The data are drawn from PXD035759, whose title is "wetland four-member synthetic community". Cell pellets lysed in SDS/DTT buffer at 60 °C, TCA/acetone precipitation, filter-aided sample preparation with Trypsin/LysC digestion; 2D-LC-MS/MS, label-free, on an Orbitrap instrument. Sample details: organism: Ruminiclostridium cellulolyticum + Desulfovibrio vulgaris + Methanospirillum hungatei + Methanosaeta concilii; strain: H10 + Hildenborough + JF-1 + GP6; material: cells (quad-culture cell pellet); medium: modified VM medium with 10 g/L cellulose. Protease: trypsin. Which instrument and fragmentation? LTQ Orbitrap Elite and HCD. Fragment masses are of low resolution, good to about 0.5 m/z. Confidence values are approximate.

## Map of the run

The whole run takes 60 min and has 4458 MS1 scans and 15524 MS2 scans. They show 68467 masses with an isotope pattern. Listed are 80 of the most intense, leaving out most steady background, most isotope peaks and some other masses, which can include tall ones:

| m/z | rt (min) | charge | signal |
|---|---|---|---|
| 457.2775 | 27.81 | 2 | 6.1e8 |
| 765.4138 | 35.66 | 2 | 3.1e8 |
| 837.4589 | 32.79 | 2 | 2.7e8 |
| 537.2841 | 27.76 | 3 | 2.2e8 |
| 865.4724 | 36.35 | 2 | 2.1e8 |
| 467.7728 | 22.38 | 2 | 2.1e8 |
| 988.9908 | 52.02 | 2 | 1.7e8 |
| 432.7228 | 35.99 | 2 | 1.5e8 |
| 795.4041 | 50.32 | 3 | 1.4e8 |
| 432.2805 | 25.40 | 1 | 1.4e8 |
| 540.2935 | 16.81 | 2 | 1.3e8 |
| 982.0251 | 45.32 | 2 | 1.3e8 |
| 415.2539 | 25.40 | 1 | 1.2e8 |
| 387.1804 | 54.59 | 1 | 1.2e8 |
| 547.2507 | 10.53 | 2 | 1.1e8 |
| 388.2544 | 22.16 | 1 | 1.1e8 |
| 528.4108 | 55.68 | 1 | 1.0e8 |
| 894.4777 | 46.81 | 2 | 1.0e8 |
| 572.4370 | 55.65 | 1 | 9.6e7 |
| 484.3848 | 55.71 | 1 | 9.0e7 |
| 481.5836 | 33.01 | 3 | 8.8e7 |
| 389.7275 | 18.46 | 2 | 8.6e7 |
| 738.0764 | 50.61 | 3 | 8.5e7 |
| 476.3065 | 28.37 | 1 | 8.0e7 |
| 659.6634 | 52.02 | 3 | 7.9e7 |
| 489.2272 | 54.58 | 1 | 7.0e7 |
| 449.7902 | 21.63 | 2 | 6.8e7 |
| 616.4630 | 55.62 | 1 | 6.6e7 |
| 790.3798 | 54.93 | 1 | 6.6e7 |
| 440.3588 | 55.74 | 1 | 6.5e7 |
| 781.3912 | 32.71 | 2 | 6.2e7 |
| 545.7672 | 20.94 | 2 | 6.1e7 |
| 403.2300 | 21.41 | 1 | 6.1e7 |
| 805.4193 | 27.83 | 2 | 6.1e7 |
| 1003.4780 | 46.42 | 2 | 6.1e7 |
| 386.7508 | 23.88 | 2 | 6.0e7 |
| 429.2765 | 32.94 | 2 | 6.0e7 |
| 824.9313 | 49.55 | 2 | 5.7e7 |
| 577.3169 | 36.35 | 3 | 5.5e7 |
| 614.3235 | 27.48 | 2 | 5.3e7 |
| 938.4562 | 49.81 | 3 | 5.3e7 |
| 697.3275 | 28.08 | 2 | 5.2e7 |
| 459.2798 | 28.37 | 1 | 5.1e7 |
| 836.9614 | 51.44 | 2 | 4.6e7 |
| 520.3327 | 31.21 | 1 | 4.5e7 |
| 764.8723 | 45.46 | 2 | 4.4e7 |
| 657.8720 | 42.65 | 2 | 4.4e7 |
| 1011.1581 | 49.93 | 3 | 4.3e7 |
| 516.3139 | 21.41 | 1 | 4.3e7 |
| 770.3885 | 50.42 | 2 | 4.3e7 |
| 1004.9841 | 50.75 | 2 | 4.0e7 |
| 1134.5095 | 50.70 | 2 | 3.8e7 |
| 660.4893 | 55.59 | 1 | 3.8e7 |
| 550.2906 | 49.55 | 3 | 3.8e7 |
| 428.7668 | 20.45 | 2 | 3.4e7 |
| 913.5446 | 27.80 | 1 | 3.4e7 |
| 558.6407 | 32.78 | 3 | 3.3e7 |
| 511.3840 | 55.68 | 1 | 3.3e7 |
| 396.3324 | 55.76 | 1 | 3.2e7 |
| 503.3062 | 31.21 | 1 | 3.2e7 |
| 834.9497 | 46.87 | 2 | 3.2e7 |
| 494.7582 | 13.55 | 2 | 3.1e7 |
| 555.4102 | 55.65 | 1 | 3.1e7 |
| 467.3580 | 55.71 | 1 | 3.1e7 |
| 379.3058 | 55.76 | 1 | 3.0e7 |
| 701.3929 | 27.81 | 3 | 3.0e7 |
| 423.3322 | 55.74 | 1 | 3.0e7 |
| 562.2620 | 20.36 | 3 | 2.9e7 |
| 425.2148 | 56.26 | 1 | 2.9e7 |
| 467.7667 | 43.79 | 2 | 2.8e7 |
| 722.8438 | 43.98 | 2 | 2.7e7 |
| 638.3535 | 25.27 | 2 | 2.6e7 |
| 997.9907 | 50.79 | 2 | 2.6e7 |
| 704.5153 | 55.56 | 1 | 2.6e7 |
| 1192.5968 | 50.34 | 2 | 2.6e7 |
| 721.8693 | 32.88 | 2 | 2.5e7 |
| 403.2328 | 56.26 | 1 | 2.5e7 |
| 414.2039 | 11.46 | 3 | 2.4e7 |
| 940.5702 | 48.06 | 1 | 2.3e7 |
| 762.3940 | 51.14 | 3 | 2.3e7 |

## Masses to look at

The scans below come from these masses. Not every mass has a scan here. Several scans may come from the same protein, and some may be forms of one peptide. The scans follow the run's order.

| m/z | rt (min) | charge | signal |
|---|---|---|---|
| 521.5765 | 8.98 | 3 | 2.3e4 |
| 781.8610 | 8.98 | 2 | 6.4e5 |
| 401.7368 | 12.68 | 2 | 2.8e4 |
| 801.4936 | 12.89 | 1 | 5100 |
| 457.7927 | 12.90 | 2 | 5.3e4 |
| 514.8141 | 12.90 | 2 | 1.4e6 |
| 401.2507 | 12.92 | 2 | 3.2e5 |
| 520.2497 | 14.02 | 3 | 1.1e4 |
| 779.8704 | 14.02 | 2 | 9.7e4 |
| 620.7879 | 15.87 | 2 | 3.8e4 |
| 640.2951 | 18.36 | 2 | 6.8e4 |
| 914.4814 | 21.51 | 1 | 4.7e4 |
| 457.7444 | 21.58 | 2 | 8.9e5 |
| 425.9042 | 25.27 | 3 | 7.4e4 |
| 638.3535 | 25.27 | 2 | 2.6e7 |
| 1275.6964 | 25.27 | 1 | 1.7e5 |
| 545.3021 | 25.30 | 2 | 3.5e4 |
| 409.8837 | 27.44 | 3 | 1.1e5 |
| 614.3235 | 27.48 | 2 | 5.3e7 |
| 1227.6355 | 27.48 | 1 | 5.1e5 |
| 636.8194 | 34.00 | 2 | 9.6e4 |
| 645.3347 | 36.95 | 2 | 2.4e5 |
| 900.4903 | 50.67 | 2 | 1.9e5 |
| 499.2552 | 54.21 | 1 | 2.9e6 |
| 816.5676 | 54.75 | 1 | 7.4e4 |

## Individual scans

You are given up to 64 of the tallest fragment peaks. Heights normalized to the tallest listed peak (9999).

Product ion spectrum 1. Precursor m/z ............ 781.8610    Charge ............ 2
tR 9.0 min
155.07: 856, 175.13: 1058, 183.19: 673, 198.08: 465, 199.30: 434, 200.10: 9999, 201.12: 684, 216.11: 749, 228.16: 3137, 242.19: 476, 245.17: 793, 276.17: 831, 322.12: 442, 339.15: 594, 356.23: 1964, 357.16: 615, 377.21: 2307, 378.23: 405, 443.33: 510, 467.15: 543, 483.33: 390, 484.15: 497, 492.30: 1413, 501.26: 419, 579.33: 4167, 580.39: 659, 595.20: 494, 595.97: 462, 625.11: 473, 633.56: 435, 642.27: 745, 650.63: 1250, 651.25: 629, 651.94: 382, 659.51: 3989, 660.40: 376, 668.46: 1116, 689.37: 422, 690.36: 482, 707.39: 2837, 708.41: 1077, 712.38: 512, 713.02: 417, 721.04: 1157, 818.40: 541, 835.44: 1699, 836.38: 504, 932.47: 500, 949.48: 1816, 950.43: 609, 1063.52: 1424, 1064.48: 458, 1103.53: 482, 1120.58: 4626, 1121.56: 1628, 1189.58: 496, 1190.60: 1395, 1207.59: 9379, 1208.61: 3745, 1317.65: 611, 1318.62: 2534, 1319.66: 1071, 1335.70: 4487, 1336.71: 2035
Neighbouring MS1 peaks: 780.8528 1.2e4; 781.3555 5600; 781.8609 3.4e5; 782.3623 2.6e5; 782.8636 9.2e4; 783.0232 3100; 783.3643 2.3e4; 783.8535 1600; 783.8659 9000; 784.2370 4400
Suggested sequence: NIQSGNNQQSDTTR - 0.99
From: Uncharacterized protein (Ccel_2019, B8I3M2)
Peaks accounted for:
175.13 y1
200.10 a2
228.16 b2
276.17 y2
339.15 b3-NH3
356.23 b3
357.16 b3 isotope
377.21 y3
378.23 y3 isotope
443.33 b4
483.33 b5-NH3
492.30 y4
579.33 y5
580.39 y5 isotope
659.51 y12-H2O++
668.46 y12++
689.37 y6-H2O
690.36 y6-NH3
707.39 y6
708.41 y6 isotope
818.40 y7-NH3
835.44 y7
836.38 y7 isotope
932.47 y8-NH3
949.48 y8
950.43 y8 isotope
1063.52 y9
1064.48 y9 isotope
1103.53 y10-NH3
1120.58 y10
1121.56 y10 isotope
1189.58 y11-H2O
1190.60 y11-NH3
1207.59 y11
1208.61 y11 isotope
1317.65 y12-H2O
1318.62 y12-NH3
1319.66 y12-NH3 isotope
1335.70 y12
1336.71 y12 isotope

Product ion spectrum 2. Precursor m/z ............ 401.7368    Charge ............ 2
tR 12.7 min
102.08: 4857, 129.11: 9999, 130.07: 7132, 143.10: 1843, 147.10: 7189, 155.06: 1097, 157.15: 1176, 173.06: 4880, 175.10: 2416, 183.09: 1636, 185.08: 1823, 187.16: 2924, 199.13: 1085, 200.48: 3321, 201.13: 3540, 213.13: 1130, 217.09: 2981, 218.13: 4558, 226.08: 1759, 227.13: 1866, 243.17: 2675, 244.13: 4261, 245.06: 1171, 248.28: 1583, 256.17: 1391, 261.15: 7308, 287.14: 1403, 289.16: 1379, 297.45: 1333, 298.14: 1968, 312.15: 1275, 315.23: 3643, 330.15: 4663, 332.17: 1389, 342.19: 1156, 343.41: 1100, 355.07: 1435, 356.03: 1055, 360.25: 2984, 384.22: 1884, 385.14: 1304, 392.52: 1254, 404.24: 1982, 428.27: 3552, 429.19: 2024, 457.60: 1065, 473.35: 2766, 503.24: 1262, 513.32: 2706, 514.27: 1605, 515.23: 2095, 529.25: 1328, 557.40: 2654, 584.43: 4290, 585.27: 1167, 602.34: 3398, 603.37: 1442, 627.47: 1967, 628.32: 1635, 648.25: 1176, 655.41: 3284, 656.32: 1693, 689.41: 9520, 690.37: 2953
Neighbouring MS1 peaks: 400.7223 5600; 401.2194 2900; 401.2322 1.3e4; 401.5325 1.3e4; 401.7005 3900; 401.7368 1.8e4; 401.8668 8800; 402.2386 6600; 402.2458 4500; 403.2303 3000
Suggested sequence: ISELVNK - 0.99
From: S-adenosylmethionine synthase (metK, B8I4C1)
Peaks accounted for:
129.11 y1-H2O
147.10 y1
173.06 a2
183.09 b2-H2O
201.13 b2
243.17 y2-H2O
261.15 y2
312.15 b3-H2O
330.15 b3
342.19 y3-H2O
360.25 y3
473.35 y4
602.34 y5
603.37 y5 isotope
689.41 y6
690.37 y6 isotope

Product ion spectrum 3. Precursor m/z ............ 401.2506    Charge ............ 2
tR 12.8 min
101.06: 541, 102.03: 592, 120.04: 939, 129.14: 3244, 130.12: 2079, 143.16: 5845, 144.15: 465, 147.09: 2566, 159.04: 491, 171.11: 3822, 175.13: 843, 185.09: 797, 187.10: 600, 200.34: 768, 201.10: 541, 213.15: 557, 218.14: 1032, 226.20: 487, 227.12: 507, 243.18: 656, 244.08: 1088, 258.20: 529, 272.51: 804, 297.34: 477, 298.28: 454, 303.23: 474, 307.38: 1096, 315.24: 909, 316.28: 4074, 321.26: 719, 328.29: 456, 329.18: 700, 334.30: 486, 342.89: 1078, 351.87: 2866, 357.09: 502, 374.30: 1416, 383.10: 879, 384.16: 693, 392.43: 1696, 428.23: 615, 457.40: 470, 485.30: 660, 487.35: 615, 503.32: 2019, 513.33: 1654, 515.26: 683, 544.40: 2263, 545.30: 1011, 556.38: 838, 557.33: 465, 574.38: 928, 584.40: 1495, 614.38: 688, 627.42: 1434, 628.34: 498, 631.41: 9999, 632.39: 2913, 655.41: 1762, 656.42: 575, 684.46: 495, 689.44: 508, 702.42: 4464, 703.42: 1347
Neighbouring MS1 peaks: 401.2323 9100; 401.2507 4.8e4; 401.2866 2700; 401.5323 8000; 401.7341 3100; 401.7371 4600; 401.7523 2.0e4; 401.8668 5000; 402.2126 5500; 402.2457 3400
Suggested sequence: VASGIARK - 0.99
From: S-adenosylmethionine synthase (metK, B8I4C1)
Peaks accounted for:
129.14 y1-H2O
143.16 a2
147.09 y1
171.11 b2
258.20 b3
303.23 y2
315.24 b4
316.28 y6++
351.87 y7++
374.30 y3
392.43 p-H2O++
428.23 b5
487.35 y4
544.40 y5
545.30 y5 isotope
614.38 y6-NH3
627.42 a7
631.41 y6
632.39 y6 isotope
655.41 b7
656.42 b7 isotope
684.46 y7-H2O
702.42 y7
703.42 y7 isotope

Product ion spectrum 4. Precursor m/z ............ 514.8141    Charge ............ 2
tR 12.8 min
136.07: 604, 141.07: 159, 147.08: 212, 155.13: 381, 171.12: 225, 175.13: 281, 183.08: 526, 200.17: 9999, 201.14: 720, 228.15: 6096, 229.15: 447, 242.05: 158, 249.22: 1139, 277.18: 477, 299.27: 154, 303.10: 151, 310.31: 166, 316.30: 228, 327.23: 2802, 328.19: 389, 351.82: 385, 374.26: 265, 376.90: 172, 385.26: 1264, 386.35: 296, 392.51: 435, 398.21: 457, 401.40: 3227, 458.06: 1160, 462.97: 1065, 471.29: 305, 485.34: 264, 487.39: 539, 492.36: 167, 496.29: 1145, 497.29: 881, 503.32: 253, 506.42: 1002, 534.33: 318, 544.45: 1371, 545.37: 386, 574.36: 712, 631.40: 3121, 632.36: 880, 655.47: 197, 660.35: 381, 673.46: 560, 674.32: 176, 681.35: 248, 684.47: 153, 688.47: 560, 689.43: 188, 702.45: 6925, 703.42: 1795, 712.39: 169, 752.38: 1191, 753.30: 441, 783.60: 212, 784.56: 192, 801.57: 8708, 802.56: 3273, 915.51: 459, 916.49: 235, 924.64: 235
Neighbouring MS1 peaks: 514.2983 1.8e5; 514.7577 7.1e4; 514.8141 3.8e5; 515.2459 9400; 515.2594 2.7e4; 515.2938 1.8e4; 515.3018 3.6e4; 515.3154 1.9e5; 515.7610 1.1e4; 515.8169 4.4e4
Against scan 3, the neutral mass is about 227.13 Da heavier. The two peak together, so the shorter may have broken off the longer in the ion source. Shared peaks include that scan's y1, y3, y4, y5, y6, y6++, y7 and y7++. Moved by the same mass: scan 3's b2 to 398.21 (b4 here), b3 to 485.34 (b5 here), b5 to 655.47 (b7 here).
Suggested sequence: NIVASGIARK - 0.99
From: S-adenosylmethionine synthase (metK, B8I4C1)
Peaks accounted for:
147.08 y1
200.17 a2
228.15 b2
299.27 a3
316.30 y6++
327.23 b3
351.82 y7++
374.26 y3
398.21 b4
401.40 y8++
458.06 y9++
485.34 b5
487.39 y4
544.45 y5
545.37 y5 isotope
631.40 y6
632.36 y6 isotope
655.47 b7
684.47 y7-H2O
702.45 y7
703.42 y7 isotope
783.60 y8-H2O
801.57 y8
802.56 y8 isotope

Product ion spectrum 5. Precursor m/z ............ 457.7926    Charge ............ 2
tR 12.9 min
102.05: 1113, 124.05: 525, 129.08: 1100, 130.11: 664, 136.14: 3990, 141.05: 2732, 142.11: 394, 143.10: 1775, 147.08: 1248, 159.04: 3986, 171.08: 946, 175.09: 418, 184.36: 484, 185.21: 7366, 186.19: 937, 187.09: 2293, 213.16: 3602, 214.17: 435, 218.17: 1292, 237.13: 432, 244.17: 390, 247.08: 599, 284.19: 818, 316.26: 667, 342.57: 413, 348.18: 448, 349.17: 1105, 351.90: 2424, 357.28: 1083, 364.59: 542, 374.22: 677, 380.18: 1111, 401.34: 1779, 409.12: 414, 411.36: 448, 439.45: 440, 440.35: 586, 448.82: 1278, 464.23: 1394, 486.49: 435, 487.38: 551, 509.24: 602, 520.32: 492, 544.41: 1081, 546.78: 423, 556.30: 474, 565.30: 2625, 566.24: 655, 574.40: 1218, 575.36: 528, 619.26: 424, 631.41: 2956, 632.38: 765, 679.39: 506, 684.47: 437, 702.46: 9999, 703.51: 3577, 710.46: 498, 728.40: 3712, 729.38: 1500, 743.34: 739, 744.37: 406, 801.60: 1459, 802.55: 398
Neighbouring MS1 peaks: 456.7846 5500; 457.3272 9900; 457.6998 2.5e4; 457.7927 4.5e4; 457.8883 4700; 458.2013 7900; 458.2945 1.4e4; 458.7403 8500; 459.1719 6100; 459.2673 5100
Against scan 3, this peptide measures about 113.08 Da heavier. The two peak together, so the shorter may have broken off the longer in the ion source. Shared peaks include scan 3's y1, y3, y4, y5, y6, y6++, y7 and y7++. Moved by the same mass: that scan's b2 to 284.19 (b3 here).
Suggested sequence: IVASGIARK - 0.99
From: S-adenosylmethionine synthase (metK, B8I4C1)
Peaks accounted for:
129.08 y1-H2O
147.08 y1
185.21 a2
213.16 b2
244.17 y4++
284.19 b3
316.26 y6++
351.90 y7++
357.28 y3-NH3
374.22 y3
401.34 y8++
448.82 p-H2O++
487.38 y4
544.41 y5
631.41 y6
632.38 y6 isotope
684.47 y7-H2O
702.46 y7
703.51 y7 isotope
801.60 y8
802.55 y8 isotope

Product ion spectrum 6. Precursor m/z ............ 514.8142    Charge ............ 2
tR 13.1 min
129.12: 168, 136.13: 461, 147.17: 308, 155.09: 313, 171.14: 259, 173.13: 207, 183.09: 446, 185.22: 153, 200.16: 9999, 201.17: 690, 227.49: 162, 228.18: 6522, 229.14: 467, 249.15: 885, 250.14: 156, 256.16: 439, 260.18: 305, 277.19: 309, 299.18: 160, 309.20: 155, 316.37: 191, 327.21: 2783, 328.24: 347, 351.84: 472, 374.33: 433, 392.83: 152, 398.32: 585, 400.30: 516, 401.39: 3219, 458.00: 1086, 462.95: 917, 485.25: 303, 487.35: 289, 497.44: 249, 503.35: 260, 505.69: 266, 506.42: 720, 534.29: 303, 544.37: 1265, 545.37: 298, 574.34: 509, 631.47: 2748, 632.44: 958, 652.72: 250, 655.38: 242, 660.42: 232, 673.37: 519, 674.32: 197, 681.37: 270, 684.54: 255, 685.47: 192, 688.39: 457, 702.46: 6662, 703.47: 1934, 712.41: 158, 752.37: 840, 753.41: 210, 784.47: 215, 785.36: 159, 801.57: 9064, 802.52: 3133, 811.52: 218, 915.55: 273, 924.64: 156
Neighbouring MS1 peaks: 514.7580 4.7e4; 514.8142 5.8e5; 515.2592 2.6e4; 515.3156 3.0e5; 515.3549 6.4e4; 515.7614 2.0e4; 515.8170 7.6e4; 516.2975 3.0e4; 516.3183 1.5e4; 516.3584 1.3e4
Same precursor as scan 4 and at about the same time. Shared peaks include that scan's y4, y5, y6, y7, y7++, y8, y8++ and y9++.
Suggested sequence: NIVASGIARK - 0.99
From: S-adenosylmethionine synthase (metK, B8I4C1)
Peaks accounted for:
129.12 y1-H2O
147.17 y1
200.16 a2
228.18 b2
309.20 b3-H2O
327.21 b3
351.84 y7++
374.33 y3
398.32 b4
401.39 y8++
458.00 y9++
485.25 b5
487.35 y4
544.37 y5
545.37 y5 isotope
631.47 y6
632.44 y6 isotope
655.38 b7
684.54 y7-H2O
702.46 y7
703.47 y7 isotope
784.47 y8-NH3
801.57 y8
802.52 y8 isotope

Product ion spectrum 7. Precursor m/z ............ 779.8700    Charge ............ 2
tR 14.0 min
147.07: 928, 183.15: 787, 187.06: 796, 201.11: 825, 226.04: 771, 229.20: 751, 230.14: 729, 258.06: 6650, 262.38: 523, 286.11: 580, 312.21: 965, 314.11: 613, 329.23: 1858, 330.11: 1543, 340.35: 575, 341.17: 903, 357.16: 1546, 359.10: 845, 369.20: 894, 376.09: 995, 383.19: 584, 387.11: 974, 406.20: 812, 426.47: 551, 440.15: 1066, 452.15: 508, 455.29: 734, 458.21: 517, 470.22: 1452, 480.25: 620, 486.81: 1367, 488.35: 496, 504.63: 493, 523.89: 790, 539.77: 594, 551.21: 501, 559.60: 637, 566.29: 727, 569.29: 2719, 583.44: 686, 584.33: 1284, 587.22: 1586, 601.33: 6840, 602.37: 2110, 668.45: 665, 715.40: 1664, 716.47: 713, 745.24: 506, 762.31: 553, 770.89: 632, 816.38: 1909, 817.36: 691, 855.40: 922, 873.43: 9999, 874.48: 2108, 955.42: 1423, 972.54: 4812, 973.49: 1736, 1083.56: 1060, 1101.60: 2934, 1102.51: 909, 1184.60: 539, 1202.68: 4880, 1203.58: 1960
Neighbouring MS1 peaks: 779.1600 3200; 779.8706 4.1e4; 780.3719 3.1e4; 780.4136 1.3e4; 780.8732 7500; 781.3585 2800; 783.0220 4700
Suggested sequence: AGEVTEVGTNPQNDK - 0.99
From: Peptidase M23 (Ccel_2548, B8I6B1)
Peaks accounted for:
147.07 y1
258.06 b3
329.23 a4
357.16 b4
359.10 y3-NH3
376.09 y3
440.15 b5-H2O
458.21 b5
486.81 y9++
551.21 y10++
569.29 b6-H2O
584.33 y5-NH3
587.22 b6
601.33 y5
602.37 y5 isotope
668.45 b7-H2O
715.40 y6
716.47 y6 isotope
770.89 p-H2O++
816.38 y7
817.36 y7 isotope
855.40 y8-H2O
873.43 y8
874.48 y8 isotope
955.42 y9-NH3
972.54 y9
973.49 y9 isotope
1083.56 y10-H2O
1101.60 y10
1102.51 y10 isotope
1184.60 y11-H2O
1202.68 y11
1203.58 y11 isotope

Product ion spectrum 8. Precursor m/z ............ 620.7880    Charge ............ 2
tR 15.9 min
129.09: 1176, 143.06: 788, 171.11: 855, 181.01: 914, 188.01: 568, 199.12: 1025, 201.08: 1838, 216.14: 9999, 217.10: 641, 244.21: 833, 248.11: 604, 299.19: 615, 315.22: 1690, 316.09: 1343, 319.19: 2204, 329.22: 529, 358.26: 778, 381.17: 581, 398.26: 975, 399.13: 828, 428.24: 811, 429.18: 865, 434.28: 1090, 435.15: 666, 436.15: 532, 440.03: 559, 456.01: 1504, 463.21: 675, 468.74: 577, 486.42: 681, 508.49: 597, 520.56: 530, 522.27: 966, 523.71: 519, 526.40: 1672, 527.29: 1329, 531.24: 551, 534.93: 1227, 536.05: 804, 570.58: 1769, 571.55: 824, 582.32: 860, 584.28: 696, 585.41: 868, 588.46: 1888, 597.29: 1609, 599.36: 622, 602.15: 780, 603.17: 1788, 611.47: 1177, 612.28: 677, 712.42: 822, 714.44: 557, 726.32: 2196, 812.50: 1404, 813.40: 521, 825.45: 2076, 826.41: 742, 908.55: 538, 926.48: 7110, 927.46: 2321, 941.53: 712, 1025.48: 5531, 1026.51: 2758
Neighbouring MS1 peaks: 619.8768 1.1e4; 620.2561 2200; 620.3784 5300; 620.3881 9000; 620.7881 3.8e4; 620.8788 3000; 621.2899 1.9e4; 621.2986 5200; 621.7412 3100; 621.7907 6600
Suggested sequence: SQVTVEYDGDK - 0.99
From: S-adenosylmethionine synthase (metK, B8I4C1)
Peaks accounted for:
129.09 y1-H2O
188.01 a2
199.12 b2-NH3
216.14 b2
244.21 y2-H2O
299.19 y5++
315.22 b3
319.19 y3
398.26 b4-H2O
434.28 y4
597.29 y5
726.32 y6
825.45 y7
826.41 y7 isotope
908.55 y8-H2O
926.48 y8
927.46 y8 isotope
1025.48 y9
1026.51 y9 isotope

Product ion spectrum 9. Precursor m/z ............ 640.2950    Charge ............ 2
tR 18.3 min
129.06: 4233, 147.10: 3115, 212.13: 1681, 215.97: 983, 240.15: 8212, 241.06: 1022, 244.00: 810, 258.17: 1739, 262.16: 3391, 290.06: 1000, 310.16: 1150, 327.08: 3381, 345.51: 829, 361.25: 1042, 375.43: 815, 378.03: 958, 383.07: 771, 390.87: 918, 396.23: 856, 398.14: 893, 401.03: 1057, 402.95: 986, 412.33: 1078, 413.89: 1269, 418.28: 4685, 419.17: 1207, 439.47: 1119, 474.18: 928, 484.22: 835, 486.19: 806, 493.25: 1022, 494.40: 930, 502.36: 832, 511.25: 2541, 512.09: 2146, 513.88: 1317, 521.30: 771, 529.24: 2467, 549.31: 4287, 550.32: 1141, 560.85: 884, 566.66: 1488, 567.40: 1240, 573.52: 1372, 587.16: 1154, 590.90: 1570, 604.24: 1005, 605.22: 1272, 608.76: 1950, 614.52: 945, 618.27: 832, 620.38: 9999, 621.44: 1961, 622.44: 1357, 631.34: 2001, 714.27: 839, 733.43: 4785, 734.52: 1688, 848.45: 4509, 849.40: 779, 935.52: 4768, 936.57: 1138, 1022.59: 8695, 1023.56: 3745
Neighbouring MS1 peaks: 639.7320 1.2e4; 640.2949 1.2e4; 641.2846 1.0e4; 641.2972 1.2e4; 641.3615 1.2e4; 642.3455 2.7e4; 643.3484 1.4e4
Suggested sequence: EQSSDIAMGVDK - 0.99
From: S-adenosylmethionine synthase (metK, B8I4C1)
Peaks accounted for:
129.06 y1-H2O
147.10 y1
240.15 b2-H2O
258.17 b2
262.16 y2
327.08 b3-H2O
361.25 y3
418.28 y4
419.17 y4 isotope
529.24 b5-H2O
549.31 y5
550.32 y5 isotope
620.38 y6
621.44 y6 isotope
631.34 p-H2O++
714.27 b7-NH3
733.43 y7
734.52 y7 isotope
848.45 y8
849.40 y8 isotope
935.52 y9
936.57 y9 isotope
1022.59 y10
1023.56 y10 isotope

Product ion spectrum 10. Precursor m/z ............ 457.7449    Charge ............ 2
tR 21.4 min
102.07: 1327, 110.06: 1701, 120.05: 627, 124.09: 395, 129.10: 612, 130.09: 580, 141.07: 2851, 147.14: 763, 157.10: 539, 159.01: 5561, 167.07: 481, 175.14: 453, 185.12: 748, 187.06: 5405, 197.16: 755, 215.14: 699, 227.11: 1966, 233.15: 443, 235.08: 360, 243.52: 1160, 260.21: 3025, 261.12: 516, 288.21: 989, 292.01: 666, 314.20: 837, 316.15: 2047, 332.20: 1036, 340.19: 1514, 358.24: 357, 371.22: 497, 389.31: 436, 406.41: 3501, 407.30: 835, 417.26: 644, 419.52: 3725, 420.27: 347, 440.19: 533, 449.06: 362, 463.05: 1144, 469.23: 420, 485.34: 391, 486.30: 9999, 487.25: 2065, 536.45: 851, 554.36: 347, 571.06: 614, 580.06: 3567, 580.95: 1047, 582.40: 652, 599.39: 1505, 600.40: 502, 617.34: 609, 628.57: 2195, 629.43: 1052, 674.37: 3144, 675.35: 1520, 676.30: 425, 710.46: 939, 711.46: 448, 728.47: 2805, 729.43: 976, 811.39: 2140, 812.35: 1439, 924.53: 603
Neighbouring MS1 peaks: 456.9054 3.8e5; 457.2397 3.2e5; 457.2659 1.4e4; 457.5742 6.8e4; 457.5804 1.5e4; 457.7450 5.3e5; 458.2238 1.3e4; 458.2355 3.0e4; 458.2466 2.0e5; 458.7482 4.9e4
Suggested sequence: GEEIPEIK - 0.99
From: Isoleucine--tRNA ligase (ileS, B8I360)
Peaks accounted for:
129.10 y1-H2O
147.14 y1
159.01 a2
187.06 b2
260.21 y2
288.21 a3
316.15 b3
371.22 y3-H2O
389.31 y3
469.23 y4-NH3
486.30 y4
487.25 y4 isotope
582.40 y5-NH3
599.39 y5
600.40 y5 isotope
710.46 y6-H2O
728.47 y6
729.43 y6 isotope

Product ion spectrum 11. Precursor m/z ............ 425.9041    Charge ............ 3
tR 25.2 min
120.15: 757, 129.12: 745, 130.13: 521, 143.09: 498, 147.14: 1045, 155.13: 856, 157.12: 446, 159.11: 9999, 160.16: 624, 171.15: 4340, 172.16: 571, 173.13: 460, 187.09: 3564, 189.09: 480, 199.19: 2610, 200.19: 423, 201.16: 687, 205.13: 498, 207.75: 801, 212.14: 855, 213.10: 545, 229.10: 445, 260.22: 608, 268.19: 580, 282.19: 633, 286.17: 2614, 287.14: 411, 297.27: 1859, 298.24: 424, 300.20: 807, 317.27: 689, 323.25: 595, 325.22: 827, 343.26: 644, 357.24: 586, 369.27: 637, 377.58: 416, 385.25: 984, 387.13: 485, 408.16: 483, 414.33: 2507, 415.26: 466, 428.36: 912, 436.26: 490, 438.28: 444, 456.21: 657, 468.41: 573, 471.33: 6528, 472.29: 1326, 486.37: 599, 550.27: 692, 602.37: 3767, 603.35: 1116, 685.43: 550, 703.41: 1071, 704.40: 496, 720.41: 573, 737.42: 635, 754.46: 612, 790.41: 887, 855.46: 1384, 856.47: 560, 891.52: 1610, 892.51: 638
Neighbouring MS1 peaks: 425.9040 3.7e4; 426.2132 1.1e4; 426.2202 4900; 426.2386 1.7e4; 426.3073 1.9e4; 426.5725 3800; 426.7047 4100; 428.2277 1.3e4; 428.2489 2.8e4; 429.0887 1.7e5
Suggested sequence: SVVVTSTMGPGIK - 0.99
From: Large ribosomal subunit protein uL1 (rplA, B8I5M9)
Peaks accounted for:
129.12 y1-H2O
147.14 y1
159.11 a2
187.09 b2
207.75 y4++
260.22 y2
268.19 b3-H2O
286.17 b3
300.20 y3-NH3
317.27 y3
385.25 b4
414.33 y4
415.26 y4 isotope
468.41 b5-H2O
471.33 y5
472.29 y5 isotope
486.37 b5
602.37 y6
603.35 y6 isotope
685.43 y7-H2O
703.41 y7
704.40 y7 isotope
790.41 y8
891.52 y9
892.51 y9 isotope

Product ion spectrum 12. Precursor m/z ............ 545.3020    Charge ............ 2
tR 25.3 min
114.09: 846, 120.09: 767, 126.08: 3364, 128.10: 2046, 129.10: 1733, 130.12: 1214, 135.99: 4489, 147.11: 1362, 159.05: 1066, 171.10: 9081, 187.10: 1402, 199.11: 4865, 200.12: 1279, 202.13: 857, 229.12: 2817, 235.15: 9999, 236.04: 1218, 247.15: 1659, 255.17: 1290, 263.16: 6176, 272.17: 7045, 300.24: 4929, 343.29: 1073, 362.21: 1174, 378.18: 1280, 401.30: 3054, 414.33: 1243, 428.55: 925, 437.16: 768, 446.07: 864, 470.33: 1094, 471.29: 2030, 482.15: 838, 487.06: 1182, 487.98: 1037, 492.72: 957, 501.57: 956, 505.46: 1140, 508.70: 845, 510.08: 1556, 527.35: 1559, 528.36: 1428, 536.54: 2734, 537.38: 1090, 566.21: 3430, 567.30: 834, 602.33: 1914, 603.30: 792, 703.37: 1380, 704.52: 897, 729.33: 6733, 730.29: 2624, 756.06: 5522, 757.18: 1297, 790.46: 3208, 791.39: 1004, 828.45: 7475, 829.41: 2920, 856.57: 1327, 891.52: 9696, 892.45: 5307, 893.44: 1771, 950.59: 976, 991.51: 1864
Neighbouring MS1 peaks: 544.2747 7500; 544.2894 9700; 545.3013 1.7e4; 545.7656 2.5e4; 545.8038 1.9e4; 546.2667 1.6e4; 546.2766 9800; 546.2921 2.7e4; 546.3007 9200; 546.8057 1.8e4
Against scan 11, the neutral mass is about 186.10 Da lighter. Recurring here: scan 11's y1, y4, y5, y6, y7, y8 and y9. Moved by the same mass: scan 11's b4 to 199.11 (b2 here), b5 to 300.24 (b3 here).
Suggested sequence: VVTSTMGPGIK - 0.99
From: Large ribosomal subunit protein uL1 (rplA, B8I5M9)
Peaks accounted for:
147.11 y1
171.10 a2
199.11 b2
272.17 a3
300.24 b3
414.33 y4
437.16 y9-H2O++
470.33 b5-H2O
471.29 y5
536.54 p-H2O++
602.33 y6
603.30 y6 isotope
703.37 y7
790.46 y8
791.39 y8 isotope
891.52 y9
892.45 y9 isotope

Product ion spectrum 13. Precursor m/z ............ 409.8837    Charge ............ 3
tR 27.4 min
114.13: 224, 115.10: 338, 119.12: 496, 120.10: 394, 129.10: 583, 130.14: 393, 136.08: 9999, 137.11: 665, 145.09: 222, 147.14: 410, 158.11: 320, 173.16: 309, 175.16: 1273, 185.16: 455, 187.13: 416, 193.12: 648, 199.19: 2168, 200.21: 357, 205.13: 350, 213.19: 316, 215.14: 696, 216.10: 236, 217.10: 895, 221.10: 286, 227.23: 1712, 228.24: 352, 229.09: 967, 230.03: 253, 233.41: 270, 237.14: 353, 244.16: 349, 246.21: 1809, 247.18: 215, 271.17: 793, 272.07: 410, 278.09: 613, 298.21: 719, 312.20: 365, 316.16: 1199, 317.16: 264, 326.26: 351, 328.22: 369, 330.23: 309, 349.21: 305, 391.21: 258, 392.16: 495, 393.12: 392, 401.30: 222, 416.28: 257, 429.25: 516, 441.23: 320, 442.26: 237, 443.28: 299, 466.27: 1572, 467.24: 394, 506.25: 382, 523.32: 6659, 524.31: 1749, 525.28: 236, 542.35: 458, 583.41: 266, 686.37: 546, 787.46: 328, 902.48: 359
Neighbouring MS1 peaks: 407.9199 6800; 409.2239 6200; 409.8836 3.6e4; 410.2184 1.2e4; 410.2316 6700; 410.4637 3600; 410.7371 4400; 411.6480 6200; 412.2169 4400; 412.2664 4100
Suggested sequence: IIVDTYGGYAR - 0.99
From: S-adenosylmethionine synthase (metK, B8I4C1)
Peaks accounted for:
136.08 imm. Y
158.11 y1-NH3
175.16 y1
199.19 a2
227.23 b2
229.09 y2-NH3
246.21 y2
326.26 b3
391.21 y3-H2O
441.23 b4
466.27 y4
467.24 y4 isotope
523.32 y5
524.31 y5 isotope
542.35 b5
686.37 y6
787.46 y7
902.48 y8

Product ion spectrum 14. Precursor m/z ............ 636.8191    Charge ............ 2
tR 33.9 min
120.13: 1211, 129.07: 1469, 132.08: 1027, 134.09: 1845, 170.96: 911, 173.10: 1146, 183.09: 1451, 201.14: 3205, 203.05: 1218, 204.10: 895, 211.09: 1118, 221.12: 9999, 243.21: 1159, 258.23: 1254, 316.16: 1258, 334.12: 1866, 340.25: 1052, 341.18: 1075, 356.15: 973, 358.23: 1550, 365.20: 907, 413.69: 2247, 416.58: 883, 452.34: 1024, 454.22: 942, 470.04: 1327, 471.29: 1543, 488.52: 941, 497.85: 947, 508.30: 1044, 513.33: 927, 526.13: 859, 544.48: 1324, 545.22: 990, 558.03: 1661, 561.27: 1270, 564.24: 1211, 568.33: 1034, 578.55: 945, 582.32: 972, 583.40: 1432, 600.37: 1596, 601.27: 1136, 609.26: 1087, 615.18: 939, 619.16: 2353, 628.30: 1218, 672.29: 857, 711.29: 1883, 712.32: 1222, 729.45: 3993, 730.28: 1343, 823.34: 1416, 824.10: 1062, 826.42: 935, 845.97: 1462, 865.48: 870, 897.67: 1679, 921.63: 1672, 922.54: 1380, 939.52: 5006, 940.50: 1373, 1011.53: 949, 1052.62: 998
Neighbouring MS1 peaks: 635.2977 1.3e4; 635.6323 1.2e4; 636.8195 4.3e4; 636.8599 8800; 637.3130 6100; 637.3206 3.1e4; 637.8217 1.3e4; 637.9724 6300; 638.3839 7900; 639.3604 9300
Suggested sequence: QTQIEEPIISD - 0.99
From: Uncharacterized protein (Ccel_2019, B8I3M2)
Peaks accounted for:
134.09 y1
221.12 y2
316.16 y3-H2O
334.12 y3
340.25 b3-H2O
341.18 b3-NH3
358.23 b3
454.22 b4-NH3
471.29 b4
544.48 y5
582.32 b5-H2O
600.37 b5
711.29 b6-H2O
729.45 b6
730.28 b6 isotope
826.42 b7
939.52 b8
940.50 b8 isotope
1052.62 b9

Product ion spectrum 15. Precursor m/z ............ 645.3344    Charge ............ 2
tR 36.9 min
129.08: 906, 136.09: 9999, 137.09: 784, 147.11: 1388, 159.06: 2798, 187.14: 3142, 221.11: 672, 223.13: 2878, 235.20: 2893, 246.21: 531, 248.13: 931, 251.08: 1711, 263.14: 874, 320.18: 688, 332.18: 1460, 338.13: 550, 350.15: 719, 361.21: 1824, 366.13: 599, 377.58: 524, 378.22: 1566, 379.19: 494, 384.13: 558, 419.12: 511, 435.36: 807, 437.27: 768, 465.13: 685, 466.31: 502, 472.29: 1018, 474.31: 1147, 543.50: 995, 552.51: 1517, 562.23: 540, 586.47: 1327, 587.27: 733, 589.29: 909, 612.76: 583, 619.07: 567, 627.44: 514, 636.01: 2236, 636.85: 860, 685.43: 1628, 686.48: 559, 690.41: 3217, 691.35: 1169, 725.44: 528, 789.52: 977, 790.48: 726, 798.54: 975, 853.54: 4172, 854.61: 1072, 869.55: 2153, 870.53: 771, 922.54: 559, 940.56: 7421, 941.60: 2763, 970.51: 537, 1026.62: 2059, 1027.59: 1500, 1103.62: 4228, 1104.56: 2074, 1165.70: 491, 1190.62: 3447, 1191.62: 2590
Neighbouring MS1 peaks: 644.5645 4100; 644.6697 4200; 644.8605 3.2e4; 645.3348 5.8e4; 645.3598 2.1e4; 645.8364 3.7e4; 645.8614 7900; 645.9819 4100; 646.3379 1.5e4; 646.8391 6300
Suggested sequence: VSYSYTDILTK - 0.99
From: Veg protein (Ccel_0020, B8I3T1)
Peaks accounted for:
129.08 y1-H2O
136.09 imm. Y
147.11 y1
159.06 a2
187.14 b2
248.13 y2
332.18 b3-H2O
350.15 b3
361.21 y3
419.12 b4-H2O
437.27 b4
474.31 y4
543.50 y9-H2O++
552.51 y9++
589.29 y5
690.41 y6
691.35 y6 isotope
853.54 y7
854.61 y7 isotope
922.54 y8-H2O
940.56 y8
941.60 y8 isotope
1103.62 y9
1104.56 y9 isotope
1190.62 y10
1191.62 y10 isotope

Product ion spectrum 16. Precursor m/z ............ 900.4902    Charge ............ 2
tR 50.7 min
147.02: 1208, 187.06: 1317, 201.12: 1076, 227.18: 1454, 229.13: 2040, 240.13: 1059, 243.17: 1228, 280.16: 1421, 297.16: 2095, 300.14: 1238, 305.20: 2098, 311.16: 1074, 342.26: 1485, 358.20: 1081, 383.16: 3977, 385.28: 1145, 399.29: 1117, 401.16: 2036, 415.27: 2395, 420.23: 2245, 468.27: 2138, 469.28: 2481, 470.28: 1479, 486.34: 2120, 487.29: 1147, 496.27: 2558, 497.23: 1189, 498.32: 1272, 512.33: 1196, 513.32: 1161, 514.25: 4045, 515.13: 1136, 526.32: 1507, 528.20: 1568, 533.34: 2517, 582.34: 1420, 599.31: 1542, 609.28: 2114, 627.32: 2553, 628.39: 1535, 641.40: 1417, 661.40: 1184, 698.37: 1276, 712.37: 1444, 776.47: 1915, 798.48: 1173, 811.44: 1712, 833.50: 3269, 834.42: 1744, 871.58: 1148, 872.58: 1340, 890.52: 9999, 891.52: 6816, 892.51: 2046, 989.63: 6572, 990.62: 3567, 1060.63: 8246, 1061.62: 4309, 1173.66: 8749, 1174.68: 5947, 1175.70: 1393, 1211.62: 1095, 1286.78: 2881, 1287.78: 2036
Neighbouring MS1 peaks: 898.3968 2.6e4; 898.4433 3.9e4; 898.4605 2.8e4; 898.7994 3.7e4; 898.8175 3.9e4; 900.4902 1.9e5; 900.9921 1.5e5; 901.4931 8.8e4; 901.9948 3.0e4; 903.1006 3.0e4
Suggested sequence: EGVDLILAVGGGSVIDSAK - 0.99
From: Iron-containing alcohol dehydrogenase (Ccel_3337, B8I1J1)
Peaks accounted for:
147.02 y1
187.06 b2
201.12 y2-NH3
305.20 y3
383.16 b4-H2O
401.16 b4
420.23 y4
486.34 a5
496.27 b5-H2O
514.25 b5
515.13 b5 isotope
533.34 y5
599.31 a6
609.28 b6-H2O
627.32 b6
712.37 a7
776.47 y8
811.44 b8
833.50 y9
834.42 y9 isotope
890.52 y10
989.63 y11
990.62 y11 isotope
1060.63 y12
1061.62 y12 isotope
1173.66 y13
1174.68 y13 isotope
1286.78 y14
1287.78 y14 isotope

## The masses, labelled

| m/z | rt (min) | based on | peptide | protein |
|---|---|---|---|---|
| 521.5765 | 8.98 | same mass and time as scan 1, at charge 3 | NIQSGNNQQSDTTR | Uncharacterized protein (B8I3M2) |
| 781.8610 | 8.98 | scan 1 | NIQSGNNQQSDTTR | Uncharacterized protein (B8I3M2) |
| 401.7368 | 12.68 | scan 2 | ISELVNK | metK |
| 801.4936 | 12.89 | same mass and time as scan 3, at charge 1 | VASGIARK | metK |
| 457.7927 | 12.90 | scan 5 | IVASGIARK | metK |
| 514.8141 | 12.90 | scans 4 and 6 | NIVASGIARK | metK |
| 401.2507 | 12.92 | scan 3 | VASGIARK | metK |
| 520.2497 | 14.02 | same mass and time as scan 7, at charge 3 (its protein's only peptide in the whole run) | AGEVTEVGTNPQNDK | Peptidase M23 (B8I6B1) (rests on one peptide) |
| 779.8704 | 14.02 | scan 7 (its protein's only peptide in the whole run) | AGEVTEVGTNPQNDK | Peptidase M23 (B8I6B1) (rests on one peptide) |
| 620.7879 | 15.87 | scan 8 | SQVTVEYDGDK | metK |
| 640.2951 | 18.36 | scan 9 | EQSSDIAMGVDK | metK |
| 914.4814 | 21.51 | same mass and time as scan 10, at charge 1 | GEEIPEIK | ileS |
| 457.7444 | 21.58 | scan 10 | GEEIPEIK | ileS |
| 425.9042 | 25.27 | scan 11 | SVVVTSTMGPGIK | rplA |
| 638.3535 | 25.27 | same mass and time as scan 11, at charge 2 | SVVVTSTMGPGIK | rplA |
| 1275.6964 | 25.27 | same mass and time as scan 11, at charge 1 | SVVVTSTMGPGIK | rplA |
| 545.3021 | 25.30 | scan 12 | VVTSTMGPGIK | rplA |
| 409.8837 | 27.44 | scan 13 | IIVDTYGGYAR | metK |
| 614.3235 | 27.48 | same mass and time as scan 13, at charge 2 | IIVDTYGGYAR | metK |
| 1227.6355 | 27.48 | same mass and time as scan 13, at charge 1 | IIVDTYGGYAR | metK |
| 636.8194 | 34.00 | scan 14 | QTQIEEPIISD | Uncharacterized protein (B8I3M2) |
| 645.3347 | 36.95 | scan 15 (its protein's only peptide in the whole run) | VSYSYTDILTK | Veg protein (B8I3T1) (rests on one peptide) |
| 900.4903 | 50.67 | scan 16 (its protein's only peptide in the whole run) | EGVDLILAVGGGSVIDSAK | Iron-containing alcohol dehydrogenase (B8I1J1) (rests on one peptide) |
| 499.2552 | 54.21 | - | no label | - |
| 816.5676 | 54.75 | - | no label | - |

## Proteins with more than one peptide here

- Scans 1 and 14: 2 peptides of Uncharacterized protein (Ccel_2019, B8I3M2). These scans cover residues 102-112 and 141-154 of its 212 residues.
- Scans 2, 3, 4, 5, 6, 8, 9 and 13: 7 peptides of S-adenosylmethionine synthase (metK, B8I4C1). These scans cover residues 98-109, 178-188, 258-268, 296-305 and 337-343 of its 396 residues.
- Scans 11 and 12: 2 peptides of Large ribosomal subunit protein uL1 (rplA, B8I5M9). These scans cover residues 211-223 of its 230 residues.